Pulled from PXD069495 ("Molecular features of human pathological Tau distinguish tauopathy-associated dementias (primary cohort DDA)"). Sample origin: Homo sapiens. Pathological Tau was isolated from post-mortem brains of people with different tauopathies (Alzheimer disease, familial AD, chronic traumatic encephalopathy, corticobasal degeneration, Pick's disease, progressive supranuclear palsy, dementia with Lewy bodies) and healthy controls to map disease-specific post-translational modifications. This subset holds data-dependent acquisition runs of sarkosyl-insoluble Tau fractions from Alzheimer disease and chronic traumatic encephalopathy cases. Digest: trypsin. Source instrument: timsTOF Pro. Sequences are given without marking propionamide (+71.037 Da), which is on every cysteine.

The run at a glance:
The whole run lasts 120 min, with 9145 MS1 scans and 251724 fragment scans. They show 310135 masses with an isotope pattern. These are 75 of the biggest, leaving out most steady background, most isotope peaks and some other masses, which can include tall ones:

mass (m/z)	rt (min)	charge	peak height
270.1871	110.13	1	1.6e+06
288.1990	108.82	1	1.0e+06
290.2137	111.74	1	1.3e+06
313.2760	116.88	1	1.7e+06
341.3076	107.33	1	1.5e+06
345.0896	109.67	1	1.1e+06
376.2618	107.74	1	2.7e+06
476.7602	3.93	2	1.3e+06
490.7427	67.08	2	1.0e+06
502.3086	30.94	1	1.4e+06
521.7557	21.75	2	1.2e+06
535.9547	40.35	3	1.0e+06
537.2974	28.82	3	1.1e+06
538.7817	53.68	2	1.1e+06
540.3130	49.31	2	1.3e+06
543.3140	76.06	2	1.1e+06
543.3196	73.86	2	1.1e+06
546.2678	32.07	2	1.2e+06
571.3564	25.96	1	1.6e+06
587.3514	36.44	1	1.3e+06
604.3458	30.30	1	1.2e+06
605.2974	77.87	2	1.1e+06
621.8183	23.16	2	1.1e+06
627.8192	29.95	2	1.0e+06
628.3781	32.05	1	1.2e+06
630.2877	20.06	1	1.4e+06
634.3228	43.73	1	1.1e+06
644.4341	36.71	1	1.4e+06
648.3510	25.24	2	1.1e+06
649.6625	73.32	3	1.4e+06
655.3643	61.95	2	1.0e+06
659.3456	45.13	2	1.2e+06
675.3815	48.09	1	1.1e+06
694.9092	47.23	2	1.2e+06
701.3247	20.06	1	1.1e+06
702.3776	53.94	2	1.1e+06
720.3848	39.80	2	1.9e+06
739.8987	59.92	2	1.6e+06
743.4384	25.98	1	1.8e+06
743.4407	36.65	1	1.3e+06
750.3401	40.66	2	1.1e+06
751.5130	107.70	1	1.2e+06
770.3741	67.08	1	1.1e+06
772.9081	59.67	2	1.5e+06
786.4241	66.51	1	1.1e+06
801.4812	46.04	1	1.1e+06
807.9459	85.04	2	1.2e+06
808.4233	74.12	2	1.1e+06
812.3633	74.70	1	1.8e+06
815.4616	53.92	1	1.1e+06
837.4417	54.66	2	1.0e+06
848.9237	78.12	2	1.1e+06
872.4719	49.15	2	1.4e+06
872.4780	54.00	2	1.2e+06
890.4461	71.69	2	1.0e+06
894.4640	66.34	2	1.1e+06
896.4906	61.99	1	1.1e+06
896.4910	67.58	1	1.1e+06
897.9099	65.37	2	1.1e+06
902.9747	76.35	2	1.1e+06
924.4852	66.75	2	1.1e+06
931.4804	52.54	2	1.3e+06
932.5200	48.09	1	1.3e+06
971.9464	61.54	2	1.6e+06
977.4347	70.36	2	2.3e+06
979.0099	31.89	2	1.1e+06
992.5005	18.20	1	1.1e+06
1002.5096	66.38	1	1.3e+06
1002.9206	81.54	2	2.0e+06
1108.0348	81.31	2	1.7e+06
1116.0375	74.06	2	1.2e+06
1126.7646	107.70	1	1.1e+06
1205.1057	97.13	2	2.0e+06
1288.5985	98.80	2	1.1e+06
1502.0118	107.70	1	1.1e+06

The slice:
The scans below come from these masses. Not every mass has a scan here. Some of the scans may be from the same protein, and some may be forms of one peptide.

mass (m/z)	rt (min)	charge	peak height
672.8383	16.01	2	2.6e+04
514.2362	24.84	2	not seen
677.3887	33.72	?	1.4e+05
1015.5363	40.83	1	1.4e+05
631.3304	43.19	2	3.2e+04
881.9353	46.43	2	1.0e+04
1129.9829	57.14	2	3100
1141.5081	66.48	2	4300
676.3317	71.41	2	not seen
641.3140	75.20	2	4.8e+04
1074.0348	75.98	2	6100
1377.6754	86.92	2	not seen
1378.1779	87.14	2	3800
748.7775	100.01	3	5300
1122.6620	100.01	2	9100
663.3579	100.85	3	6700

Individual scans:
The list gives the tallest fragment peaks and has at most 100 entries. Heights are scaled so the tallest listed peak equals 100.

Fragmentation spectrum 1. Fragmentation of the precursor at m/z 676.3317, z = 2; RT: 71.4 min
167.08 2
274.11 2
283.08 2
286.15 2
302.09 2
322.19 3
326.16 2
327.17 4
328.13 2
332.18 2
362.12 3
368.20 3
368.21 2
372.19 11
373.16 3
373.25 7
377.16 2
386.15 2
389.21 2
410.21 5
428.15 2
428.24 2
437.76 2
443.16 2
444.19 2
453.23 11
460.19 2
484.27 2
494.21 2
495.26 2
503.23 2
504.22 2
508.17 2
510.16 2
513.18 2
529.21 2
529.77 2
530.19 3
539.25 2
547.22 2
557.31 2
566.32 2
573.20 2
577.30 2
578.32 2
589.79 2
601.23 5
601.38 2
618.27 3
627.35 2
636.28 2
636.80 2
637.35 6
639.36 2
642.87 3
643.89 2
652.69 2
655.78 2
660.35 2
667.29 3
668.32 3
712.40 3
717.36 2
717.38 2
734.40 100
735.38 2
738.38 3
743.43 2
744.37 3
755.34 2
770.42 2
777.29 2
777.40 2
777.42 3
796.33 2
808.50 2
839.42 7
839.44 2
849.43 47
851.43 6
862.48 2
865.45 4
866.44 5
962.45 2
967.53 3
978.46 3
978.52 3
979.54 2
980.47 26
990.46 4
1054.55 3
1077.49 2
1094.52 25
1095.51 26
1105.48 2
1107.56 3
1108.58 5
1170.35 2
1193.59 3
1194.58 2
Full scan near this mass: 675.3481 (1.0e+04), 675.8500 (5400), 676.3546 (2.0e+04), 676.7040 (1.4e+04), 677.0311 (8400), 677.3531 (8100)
Assignments: 322.19 -> y2; 453.23 -> y3; 566.32 -> y4; 637.35 -> y5; 734.40 -> y6; 849.43 -> y7; 980.47 -> y8; 1094.52 -> y9; 1193.59 -> y10; 372.19 -> b4; 503.23 -> b5; 717.38 -> y6-NH3; 962.45 -> y8-H2O; 1077.49 -> y9-NH3; 539.25 -> y9-NH3²⁺; 601.23 -> b6-NH3; 460.19 -> VNMD internal; 1095.51 -> y9 isotope
Candidates, best first:
1. ASVNMDPALMFR (prob. 0.99)

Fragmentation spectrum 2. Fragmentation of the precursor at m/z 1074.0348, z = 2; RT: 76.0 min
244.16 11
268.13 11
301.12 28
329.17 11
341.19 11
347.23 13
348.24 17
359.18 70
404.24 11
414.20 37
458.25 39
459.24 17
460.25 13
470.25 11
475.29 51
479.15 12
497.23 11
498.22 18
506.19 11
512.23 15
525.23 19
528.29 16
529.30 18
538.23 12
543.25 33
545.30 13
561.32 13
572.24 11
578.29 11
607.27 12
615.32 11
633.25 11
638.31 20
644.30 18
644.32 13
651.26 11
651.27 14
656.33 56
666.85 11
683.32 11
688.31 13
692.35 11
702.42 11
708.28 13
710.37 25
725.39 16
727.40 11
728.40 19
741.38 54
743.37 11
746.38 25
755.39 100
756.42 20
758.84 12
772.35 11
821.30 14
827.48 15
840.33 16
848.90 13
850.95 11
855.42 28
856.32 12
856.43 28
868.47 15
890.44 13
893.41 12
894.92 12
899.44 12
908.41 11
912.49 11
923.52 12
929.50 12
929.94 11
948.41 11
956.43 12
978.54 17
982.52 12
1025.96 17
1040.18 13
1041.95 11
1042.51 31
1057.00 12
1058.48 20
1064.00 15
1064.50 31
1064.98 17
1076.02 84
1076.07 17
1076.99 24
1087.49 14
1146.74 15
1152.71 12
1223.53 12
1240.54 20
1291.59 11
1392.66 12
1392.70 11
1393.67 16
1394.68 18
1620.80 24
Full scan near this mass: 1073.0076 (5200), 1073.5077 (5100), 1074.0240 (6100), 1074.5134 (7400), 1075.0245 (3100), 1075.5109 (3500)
Assignments: 347.23 -> y3; 475.29 -> y4; 702.42 -> y6; 978.54 -> y8; 1392.66 -> y12; 746.38 -> y13²⁺; 1620.80 -> y14; 301.12 -> b3; 414.20 -> b4; 656.33 -> b6; 755.39 -> b7; 638.31 -> b6-H2O; 1393.67 -> y12 isotope; 1394.68 -> y12 2nd isotope
Candidates, best first:
1. GDQILEVN(+0.98)GQNFENIQLSK (prob. 0.70)
2. GDQILEVNGQN(+0.98)FENIQLSK (prob. 0.25)

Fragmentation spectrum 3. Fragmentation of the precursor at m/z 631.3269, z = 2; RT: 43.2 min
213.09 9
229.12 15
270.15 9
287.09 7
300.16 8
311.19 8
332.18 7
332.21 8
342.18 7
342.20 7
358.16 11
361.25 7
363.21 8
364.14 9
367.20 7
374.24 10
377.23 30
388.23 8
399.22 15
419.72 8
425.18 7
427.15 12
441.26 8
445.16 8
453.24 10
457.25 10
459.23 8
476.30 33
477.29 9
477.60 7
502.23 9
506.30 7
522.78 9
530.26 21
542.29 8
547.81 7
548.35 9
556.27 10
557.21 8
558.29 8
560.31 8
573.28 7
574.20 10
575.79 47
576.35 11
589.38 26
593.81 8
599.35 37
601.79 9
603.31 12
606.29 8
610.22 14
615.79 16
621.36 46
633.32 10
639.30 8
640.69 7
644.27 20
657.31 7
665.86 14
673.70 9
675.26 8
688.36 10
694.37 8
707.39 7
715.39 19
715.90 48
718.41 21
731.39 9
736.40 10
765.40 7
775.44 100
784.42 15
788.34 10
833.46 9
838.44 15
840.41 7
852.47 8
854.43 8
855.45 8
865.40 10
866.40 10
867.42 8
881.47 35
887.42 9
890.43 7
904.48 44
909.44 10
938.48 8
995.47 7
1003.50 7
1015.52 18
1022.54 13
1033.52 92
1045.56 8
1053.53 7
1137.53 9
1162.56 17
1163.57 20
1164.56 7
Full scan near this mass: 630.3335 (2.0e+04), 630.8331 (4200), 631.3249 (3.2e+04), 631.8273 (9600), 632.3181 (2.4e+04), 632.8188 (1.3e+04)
Assignments: 377.23 -> y3; 476.30 -> y4; 589.38 -> y5; 718.41 -> y6; 775.44 -> y7; 388.23 -> y7²⁺; 904.48 -> y8; 1033.52 -> y9; 1162.56 -> y10; 229.12 -> b2; 358.16 -> b3; 1015.52 -> y9-H2O; 573.28 -> y10-NH3²⁺; 867.42 -> b8-H2O; 300.16 -> GEI internal; 1163.57 -> y10 isotope
Candidates, best first:
1. VEEEGEIVMVK (prob. 0.99)

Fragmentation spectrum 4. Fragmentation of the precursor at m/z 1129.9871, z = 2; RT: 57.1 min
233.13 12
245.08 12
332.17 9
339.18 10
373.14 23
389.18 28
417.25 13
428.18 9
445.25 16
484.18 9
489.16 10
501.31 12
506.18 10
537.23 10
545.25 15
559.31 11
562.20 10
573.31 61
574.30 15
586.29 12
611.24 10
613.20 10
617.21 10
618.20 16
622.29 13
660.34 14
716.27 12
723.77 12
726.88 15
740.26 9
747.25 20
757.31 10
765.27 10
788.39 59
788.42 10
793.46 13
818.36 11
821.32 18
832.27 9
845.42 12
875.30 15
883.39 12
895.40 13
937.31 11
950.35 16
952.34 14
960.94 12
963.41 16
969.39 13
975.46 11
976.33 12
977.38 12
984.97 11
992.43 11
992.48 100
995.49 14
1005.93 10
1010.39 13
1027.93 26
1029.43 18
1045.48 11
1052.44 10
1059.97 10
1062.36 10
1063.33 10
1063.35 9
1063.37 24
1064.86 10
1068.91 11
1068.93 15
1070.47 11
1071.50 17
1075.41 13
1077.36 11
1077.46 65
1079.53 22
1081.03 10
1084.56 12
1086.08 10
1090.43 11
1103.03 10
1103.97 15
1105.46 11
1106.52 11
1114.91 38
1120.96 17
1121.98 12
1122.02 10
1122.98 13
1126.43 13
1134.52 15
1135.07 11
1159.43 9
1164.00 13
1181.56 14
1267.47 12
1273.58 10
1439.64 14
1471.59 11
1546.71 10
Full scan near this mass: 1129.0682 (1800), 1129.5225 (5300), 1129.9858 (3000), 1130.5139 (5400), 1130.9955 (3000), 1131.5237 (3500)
Assignments: 821.32 -> y7; 950.35 -> y8; 1267.47 -> y11; 1471.59 -> y13; 445.25 -> b4; 573.31 -> b5; 660.34 -> b6; 788.39 -> b7; 845.42 -> b8; 992.48 -> b9; 1079.53 -> b10; 1062.36 -> y9-NH3; 975.46 -> b9-NH3; 417.25 -> a4; 332.17 -> APY internal; 373.14 -> DEQ internal; 389.18 -> PYQ internal
Candidates, best first:
1. LAPYQSQGFSTEEDEDEQVS (prob. 0.90)

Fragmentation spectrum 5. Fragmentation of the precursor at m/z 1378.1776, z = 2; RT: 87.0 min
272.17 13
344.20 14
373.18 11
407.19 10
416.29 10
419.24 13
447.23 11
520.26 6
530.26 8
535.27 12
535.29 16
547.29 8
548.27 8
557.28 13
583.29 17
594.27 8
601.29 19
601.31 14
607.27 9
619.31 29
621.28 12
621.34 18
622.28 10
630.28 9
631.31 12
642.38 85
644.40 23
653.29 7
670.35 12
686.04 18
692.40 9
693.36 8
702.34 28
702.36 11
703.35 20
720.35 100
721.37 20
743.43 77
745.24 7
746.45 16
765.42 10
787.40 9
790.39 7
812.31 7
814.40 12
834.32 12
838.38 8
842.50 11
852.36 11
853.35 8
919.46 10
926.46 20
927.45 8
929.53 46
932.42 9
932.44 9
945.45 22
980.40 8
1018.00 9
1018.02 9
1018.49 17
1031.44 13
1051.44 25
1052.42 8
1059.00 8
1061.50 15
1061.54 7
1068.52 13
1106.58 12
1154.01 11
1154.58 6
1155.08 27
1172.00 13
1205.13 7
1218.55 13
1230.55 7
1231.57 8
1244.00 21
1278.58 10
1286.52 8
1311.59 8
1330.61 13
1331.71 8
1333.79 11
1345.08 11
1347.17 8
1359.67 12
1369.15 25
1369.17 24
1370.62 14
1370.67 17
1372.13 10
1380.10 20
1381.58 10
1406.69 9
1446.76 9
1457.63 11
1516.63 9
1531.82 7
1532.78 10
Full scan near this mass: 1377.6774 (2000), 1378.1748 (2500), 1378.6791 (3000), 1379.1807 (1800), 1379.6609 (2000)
Assignments: 416.29 -> y4; 642.38 -> y6; 743.43 -> y7; 842.50 -> y8; 929.53 -> y9; 1331.71 -> y12; 1531.82 -> y14; 1018.00 -> y18²⁺; 1068.52 -> y19²⁺; 1154.58 -> y21²⁺; 447.23 -> b4; 548.27 -> b5; 619.31 -> b6; 720.35 -> b7; 932.44 -> b9; 530.26 -> b5-H2O; 601.29 -> b6-H2O; 702.34 -> b7-H2O; 1369.17 -> precursor-NH3²⁺; 1018.49 -> y18²⁺ isotope; 1155.08 -> y21²⁺ isotope
Candidates, best first:
1. EFAVTATPDQYSLCEVSVTPEGVIK at M+1 (prob. 0.60)
2. EFAVTATPDQ(+0.98)YSLCEVSVTPEGVIK (prob. 0.25)

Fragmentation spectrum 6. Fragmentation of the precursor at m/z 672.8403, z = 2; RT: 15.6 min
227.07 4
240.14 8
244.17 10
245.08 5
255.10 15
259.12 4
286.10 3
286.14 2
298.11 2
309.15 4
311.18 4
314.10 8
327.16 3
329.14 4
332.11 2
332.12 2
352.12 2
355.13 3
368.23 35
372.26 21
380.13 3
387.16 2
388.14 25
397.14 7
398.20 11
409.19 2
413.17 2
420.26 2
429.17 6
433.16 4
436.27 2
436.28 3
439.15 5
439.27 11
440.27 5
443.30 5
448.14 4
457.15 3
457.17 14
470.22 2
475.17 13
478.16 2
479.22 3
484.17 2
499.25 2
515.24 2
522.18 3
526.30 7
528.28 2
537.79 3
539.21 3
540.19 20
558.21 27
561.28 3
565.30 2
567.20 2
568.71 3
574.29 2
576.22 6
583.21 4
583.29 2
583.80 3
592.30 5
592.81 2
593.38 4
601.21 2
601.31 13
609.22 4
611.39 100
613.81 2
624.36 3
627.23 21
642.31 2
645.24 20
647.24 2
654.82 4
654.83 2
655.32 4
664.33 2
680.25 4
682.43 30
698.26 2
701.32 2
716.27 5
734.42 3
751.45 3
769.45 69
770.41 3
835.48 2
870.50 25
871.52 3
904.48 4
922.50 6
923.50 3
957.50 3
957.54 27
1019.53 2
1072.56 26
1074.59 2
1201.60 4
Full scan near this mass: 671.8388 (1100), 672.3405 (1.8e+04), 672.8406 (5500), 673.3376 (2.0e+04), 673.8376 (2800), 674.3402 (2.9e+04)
Assignments: 244.17 -> y2; 372.26 -> y3; 443.30 -> y4; 611.39 -> y6; 682.43 -> y7; 769.45 -> y8; 870.50 -> y9; 957.54 -> y10; 475.17 -> b4; 576.22 -> b5; 751.45 -> y8-H2O; 592.30 -> y12-NH3²⁺; 457.17 -> b4-H2O; 558.21 -> b5-H2O; 645.24 -> b6-H2O; 716.27 -> b7-H2O; 664.33 -> precursor-NH3²⁺; 240.14 -> APA internal; 368.23 -> PAAK internal
Candidates, best first:
1. (+43.01)-TENSTSAPAAKPK (prob. 0.90)

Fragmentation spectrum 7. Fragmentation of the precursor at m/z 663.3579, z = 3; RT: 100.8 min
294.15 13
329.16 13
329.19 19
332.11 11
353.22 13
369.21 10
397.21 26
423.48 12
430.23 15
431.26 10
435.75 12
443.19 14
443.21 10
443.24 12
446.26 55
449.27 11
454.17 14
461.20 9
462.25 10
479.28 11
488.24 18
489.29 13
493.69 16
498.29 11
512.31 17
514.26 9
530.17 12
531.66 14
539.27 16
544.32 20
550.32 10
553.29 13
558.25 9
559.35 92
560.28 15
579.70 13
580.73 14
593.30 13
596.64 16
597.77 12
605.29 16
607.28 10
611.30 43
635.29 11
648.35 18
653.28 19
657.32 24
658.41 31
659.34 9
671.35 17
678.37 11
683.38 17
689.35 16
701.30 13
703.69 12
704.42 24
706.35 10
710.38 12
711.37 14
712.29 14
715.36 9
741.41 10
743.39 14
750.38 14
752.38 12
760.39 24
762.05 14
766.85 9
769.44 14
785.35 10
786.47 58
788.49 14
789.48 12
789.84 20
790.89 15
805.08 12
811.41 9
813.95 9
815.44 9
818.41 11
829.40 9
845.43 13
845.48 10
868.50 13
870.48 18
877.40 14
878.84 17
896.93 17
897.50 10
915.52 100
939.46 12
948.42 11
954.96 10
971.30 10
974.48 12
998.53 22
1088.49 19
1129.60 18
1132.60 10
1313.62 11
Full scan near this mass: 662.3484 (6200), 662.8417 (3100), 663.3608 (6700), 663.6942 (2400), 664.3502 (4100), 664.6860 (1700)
Assignments: 446.26 -> y4; 559.35 -> y5; 658.41 -> y6; 786.47 -> y7; 915.52 -> y8; 1129.60 -> y10; 689.35 -> b6; 760.39 -> b7; 974.48 -> b9; 769.44 -> y7-NH3; 897.50 -> y8-H2O; 558.25 -> b5-H2O; 671.35 -> b6-H2O; 1313.62 -> b12-NH3; 397.21 -> PDLA internal; 611.30 -> PDLAVD internal
Candidates, best first:
1. YSIPDLAVDVEQVIGLEK (prob. 0.99)

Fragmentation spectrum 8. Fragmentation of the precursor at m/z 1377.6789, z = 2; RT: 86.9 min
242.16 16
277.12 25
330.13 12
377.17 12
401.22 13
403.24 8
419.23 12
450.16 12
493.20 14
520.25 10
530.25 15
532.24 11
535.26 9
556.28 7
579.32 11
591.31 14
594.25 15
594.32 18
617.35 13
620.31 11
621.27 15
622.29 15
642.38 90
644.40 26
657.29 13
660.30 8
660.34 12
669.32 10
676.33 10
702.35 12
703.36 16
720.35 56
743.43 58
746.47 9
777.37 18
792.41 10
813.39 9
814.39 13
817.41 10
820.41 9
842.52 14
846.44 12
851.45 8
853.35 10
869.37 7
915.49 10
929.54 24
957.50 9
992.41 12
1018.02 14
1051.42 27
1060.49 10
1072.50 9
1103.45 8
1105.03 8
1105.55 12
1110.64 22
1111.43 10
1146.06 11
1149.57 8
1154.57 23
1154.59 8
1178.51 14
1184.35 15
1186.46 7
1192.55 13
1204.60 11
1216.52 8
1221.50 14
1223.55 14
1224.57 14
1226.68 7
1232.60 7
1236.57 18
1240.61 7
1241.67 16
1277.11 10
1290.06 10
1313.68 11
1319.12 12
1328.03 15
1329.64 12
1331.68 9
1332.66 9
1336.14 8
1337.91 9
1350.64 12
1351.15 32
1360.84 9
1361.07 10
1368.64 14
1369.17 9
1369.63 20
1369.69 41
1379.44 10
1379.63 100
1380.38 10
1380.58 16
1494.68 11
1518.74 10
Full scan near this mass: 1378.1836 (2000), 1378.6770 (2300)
Assignments: 642.38 -> y6; 743.43 -> y7; 929.54 -> y9; 1331.68 -> y12; 1018.02 -> y18²⁺; 1154.57 -> y21²⁺; 277.12 -> b2; 720.35 -> b7; 817.41 -> b8; 1060.49 -> b10; 1223.55 -> b11; 1313.68 -> y12-H2O; 1146.06 -> y21-NH3²⁺; 530.25 -> b5-H2O; 702.35 -> b7-H2O; 1369.17 -> precursor-NH3²⁺; 419.23 -> FAVT internal
Candidates, best first:
1. EFAVTATPDQYSLCEVSVTPEGVIK (prob. 0.90)

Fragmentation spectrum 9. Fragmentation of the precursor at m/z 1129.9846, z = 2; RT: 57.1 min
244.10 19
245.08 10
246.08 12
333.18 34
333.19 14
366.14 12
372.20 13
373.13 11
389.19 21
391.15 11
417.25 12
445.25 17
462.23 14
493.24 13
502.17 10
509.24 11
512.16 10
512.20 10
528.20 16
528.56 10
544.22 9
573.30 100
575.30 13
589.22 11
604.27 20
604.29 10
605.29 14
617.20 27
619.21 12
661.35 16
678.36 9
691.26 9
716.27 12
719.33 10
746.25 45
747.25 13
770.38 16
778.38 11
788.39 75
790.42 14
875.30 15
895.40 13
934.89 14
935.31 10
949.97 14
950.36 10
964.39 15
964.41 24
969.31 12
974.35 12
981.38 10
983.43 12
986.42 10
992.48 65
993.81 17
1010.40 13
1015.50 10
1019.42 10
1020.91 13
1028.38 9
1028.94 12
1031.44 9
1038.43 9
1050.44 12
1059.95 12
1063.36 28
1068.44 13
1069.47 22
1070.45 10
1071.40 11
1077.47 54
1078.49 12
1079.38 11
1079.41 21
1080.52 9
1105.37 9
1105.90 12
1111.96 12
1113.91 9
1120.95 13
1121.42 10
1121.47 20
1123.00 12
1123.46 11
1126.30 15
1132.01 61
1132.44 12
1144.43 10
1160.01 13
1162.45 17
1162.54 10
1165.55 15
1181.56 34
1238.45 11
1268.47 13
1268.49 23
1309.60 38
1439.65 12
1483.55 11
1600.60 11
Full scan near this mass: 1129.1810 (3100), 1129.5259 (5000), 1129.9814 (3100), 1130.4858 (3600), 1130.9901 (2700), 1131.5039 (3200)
Same precursor as scan 4 and at about the same time. Shared peaks include scan 4's b4, b5, b7, b9 and y8.
Assignments: 333.18 -> y3; 462.23 -> y4; 950.36 -> y8; 1079.41 -> y9; 445.25 -> b4; 573.30 -> b5; 788.39 -> b7; 992.48 -> b9; 1309.60 -> b12; 1162.45 -> y10-H2O; 770.38 -> b7-H2O; 1162.54 -> b11-H2O; 417.25 -> a4; 1121.47 -> precursor-NH3²⁺; 373.13 -> DEQ internal; 604.27 -> PYQSQ internal
Candidates, best first:
1. LAPYQSQGFSTEEDEDEQVS (prob. 0.90)

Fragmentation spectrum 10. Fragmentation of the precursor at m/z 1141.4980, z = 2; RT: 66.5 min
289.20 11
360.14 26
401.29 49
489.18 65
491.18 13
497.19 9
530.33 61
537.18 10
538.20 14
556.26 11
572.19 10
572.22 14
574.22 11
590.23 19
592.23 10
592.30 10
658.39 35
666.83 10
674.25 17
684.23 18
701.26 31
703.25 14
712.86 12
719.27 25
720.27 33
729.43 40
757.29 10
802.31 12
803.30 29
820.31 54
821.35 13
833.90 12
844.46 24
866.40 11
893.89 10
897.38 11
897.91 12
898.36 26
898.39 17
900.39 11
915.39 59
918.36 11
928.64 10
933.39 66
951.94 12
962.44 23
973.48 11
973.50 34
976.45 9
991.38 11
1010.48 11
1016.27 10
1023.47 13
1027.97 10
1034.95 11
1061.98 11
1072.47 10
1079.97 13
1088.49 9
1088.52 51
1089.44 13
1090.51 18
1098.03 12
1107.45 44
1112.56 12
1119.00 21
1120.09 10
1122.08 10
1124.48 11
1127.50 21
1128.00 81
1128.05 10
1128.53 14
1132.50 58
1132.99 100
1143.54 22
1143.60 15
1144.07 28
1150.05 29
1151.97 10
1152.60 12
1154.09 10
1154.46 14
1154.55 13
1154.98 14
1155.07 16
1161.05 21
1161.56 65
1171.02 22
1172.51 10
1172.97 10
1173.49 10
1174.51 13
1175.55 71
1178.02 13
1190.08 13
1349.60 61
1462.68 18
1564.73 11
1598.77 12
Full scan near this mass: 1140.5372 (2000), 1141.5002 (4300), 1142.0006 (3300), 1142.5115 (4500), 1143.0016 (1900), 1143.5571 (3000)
Assignments: 401.29 -> y3; 530.33 -> y4; 658.39 -> y5; 729.43 -> y6; 844.46 -> y7; 973.50 -> y8; 1088.52 -> y9; 1175.55 -> y10; 1349.60 -> y11; 1462.68 -> y12; 360.14 -> b3; 489.18 -> b4; 590.23 -> b5; 719.27 -> b6; 820.31 -> b7; 933.39 -> b8; 1107.45 -> b9; 572.22 -> b5-H2O; 701.26 -> b6-H2O; 802.31 -> b7-H2O; 803.30 -> b7-NH3; 915.39 -> b8-H2O; 1089.44 -> b9-H2O; 1132.50 -> precursor-H2O²⁺; 1132.99 -> precursor-NH3²⁺; 491.18 -> METE internal
Candidates, best first:
1. NNMETETLCSDEDAQELLR (prob. 0.99)

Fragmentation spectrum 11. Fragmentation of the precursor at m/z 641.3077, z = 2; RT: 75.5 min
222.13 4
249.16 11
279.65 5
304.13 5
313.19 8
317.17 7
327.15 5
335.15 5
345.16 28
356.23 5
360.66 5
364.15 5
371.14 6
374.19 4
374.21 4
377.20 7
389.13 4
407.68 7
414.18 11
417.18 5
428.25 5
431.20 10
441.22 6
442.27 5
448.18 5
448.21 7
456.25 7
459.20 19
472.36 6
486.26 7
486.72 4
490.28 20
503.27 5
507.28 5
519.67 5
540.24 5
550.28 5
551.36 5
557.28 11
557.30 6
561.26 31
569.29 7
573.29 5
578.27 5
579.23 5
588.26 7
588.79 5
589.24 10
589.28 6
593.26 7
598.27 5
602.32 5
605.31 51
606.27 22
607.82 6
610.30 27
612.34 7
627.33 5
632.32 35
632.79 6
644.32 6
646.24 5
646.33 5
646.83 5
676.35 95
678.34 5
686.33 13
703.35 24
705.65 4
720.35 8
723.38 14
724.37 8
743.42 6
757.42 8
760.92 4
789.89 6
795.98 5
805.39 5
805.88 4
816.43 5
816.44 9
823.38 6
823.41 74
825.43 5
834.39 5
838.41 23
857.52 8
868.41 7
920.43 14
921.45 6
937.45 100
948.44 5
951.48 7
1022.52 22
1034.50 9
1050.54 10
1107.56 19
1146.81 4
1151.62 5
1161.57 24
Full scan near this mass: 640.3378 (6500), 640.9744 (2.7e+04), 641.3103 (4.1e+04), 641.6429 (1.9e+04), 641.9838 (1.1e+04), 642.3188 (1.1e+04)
Assignments: 377.20 -> y3; 490.28 -> y4; 605.31 -> y5; 676.35 -> y6; 823.41 -> y7; 937.45 -> y8; 1050.54 -> y9; 1107.56 -> y10; 345.16 -> b3; 459.20 -> b4; 606.27 -> b5; 805.39 -> y7-H2O; 920.43 -> y8-NH3; 327.15 -> b3-H2O; 588.26 -> b5-H2O; 589.24 -> b5-NH3; 317.17 -> a3; 578.27 -> a5; 632.79 -> precursor-NH3²⁺; 431.20 -> ADLM internal; 448.18 -> NFAD internal
Candidates, best first:
1. CGLNFADLMAR (prob. 0.99)

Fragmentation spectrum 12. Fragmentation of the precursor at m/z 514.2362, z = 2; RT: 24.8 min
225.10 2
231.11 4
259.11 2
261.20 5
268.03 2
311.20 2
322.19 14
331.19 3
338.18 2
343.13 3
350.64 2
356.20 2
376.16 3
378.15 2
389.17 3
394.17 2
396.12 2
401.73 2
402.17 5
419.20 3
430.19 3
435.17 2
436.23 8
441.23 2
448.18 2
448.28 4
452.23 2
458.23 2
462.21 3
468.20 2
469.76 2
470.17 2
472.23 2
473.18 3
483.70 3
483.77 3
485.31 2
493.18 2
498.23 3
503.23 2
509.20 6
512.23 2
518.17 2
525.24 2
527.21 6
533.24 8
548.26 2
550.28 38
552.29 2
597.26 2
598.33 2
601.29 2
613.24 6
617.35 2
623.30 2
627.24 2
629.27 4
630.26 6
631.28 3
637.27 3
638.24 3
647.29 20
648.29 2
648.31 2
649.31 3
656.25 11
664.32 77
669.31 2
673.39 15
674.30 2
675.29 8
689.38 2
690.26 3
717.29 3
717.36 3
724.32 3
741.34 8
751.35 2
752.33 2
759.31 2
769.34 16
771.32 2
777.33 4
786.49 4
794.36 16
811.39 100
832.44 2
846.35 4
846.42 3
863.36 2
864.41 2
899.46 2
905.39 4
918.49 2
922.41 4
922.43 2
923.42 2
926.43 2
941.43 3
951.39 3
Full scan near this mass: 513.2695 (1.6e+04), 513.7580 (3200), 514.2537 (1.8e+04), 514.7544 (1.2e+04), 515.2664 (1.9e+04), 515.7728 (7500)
Assignments: 322.19 -> y2; 436.23 -> y3; 550.28 -> y4; 664.32 -> y5; 811.39 -> y6; 419.20 -> y3-NH3; 533.24 -> y4-NH3; 647.29 -> y5-NH3; 794.36 -> y6-NH3; 462.21 -> y7-NH3²⁺; 343.13 -> NNN internal; 376.16 -> FNN internal
Candidates, best first:
1. SEFNNNFR (prob. 0.99)

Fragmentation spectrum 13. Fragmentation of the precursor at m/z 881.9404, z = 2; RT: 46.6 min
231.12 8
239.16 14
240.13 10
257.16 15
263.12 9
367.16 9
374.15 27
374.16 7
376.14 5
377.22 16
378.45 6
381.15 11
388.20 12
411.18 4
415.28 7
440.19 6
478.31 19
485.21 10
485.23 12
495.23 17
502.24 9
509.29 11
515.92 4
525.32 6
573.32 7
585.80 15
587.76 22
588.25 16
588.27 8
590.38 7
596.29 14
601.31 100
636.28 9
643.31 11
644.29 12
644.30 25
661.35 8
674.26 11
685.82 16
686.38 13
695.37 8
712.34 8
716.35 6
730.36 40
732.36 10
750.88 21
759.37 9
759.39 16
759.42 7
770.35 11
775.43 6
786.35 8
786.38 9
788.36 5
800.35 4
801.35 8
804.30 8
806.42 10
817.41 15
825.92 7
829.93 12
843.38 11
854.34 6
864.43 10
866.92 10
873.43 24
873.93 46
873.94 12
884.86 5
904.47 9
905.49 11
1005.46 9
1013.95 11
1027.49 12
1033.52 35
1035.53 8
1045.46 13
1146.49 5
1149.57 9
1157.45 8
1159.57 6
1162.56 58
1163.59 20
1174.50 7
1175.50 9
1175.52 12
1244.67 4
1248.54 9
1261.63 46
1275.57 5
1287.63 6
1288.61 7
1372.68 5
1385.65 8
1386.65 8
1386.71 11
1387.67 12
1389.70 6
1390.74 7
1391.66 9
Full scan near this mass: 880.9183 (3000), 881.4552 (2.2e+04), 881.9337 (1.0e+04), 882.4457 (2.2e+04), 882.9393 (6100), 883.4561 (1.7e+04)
Compared with scan 3, this peptide measures about 501.23 Da heavier. The peaks in common include scan 3's y3, y7, y8, y9 and y10. Moved by the same mass: scan 3's b2 to 730.36 (b6 here).
Assignments: 377.22 -> y3; 775.43 -> y7; 904.47 -> y8; 1033.52 -> y9; 1162.56 -> y10; 1261.63 -> y11; 1389.70 -> y12; 695.37 -> y12²⁺; 759.39 -> y13²⁺; 374.15 -> b3; 502.24 -> b4; 601.31 -> b5; 730.36 -> b6; 1045.46 -> b9; 1174.50 -> b10; 587.76 -> b10²⁺; 644.30 -> b11²⁺; 1386.65 -> b12; 750.88 -> y13-NH3²⁺; 485.21 -> b4-NH3; 712.34 -> b6-H2O; 573.32 -> a5; 873.43 -> precursor-NH3²⁺; 873.93 -> precursor-NH3²⁺ isotope; 1175.50 -> b10 isotope; 1387.67 -> b12 isotope
Candidates, best first:
1. NMQKVEEEGEIVMVK (prob. 0.99)

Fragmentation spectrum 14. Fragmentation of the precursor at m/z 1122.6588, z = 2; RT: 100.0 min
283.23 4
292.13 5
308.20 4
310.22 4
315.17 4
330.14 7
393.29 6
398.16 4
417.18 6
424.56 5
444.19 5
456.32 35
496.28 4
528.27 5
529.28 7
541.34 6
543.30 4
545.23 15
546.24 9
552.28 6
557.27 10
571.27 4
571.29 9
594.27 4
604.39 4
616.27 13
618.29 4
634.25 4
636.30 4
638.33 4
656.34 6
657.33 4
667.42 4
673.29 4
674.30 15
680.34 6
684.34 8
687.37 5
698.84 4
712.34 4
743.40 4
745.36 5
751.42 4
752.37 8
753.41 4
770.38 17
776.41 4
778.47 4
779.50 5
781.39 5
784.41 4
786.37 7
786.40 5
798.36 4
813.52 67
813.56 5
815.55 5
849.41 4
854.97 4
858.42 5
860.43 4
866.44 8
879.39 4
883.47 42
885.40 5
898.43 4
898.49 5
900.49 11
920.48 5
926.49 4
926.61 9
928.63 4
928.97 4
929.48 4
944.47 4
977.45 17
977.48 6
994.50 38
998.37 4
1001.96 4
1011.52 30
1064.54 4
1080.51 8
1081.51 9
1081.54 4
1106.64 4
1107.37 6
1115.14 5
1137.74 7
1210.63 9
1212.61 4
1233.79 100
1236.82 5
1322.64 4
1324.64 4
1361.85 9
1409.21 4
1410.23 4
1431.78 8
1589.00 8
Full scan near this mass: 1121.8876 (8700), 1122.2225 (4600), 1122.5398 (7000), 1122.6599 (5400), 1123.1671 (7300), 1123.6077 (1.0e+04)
Assignments: 456.32 -> y4; 813.52 -> y7; 926.61 -> y8; 1233.79 -> y11; 1361.85 -> y12; 1589.00 -> y14; 528.27 -> b5; 656.34 -> b6; 770.38 -> b7; 883.47 -> b8; 1011.52 -> b9; 1431.78 -> b13; 638.33 -> b6-H2O; 752.37 -> b7-H2O; 866.44 -> b8-NH3; 994.50 -> b9-NH3; 308.20 -> PPI internal; 310.22 -> PVI internal; 444.19 -> NSQN internal; 667.42 -> PLFPVI internal
Candidates, best first:
1. NVLNSQNLQPPIIPLFPVIK (prob. 0.90)

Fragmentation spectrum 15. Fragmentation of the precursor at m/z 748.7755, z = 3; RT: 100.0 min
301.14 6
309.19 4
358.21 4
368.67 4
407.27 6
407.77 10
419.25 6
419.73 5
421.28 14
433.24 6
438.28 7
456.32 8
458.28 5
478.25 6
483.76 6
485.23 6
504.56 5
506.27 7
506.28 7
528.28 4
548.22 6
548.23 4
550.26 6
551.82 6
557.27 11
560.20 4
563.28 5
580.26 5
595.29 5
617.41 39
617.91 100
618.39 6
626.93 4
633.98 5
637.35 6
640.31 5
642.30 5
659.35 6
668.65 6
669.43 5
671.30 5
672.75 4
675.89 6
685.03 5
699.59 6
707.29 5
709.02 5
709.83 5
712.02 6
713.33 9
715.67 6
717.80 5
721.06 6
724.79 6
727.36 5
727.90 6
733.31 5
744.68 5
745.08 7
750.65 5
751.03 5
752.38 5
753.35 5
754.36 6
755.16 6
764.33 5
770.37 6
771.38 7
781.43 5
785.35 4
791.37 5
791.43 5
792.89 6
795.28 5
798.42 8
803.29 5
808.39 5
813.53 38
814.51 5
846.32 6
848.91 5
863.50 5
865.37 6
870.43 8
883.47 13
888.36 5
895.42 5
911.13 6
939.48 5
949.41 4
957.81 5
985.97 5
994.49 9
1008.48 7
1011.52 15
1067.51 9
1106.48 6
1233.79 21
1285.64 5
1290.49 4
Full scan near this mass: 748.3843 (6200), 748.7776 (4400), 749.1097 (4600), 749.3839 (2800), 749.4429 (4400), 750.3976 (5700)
The same neutral mass as scan 14, in a different charge state and at about the same time. Recurring here: that scan's b5, b7, b8, b9, y4, y7 and y11.
Assignments: 456.32 -> y4; 813.53 -> y7; 407.27 -> y7²⁺; 1233.79 -> y11; 617.41 -> y11²⁺; 528.28 -> b5; 770.37 -> b7; 883.47 -> b8; 1011.52 -> b9; 309.19 -> b3-H2O; 752.38 -> b7-H2O; 753.35 -> b7-NH3; 994.49 -> b9-NH3; 421.28 -> PPII internal
Candidates, best first:
1. NVLNSQNLQPPIIPLFPVIK (prob. 0.90)

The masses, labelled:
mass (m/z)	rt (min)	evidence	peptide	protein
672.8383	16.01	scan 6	(+43.01)-TENSTSAPAAKPK	H1-0
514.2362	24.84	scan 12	SEFNNNFR	CD63
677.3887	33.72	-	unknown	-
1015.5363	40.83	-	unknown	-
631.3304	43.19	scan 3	VEEEGEIVMVK	RAPGEF2
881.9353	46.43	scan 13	NMQKVEEEGEIVMVK	RAPGEF2
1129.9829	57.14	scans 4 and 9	LAPYQSQGFSTEEDEDEQVS	RAPGEF2
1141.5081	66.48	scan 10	NNMETETLCSDEDAQELLR	RAPGEF2
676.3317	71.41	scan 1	ASVNMDPALMFR	RAPGEF2
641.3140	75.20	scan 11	CGLNFADLMAR	VAT1
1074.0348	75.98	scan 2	GDQILEVN(+0.98)GQNFENIQLSK (site uncertain)	RAPGEF2
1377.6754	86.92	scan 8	EFAVTATPDQYSLCEVSVTPEGVIK	RAPGEF2
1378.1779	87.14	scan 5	EFAVTATPDQYSLCEVSVTPEGVIK at M+1 (uncertain)	RAPGEF2
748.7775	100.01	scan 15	NVLNSQNLQPPIIPLFPVIK	RAPGEF2
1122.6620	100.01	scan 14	NVLNSQNLQPPIIPLFPVIK	RAPGEF2
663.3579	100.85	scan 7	YSIPDLAVDVEQVIGLEK	RAPGEF2

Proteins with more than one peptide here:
- Scans 1, 2, 3, 4, 5, 7, 8, 9, 10, 13, 14 and 15: 9 peptides of Rap guanine nucleotide exchange factor 2 (RAPGEF2, Q9Y4G8). These scans cover residues 241-255, 430-448, 500-517, 640-664, 689-707, 855-874, 911-922 and 1478-1497 of its 1499 residues.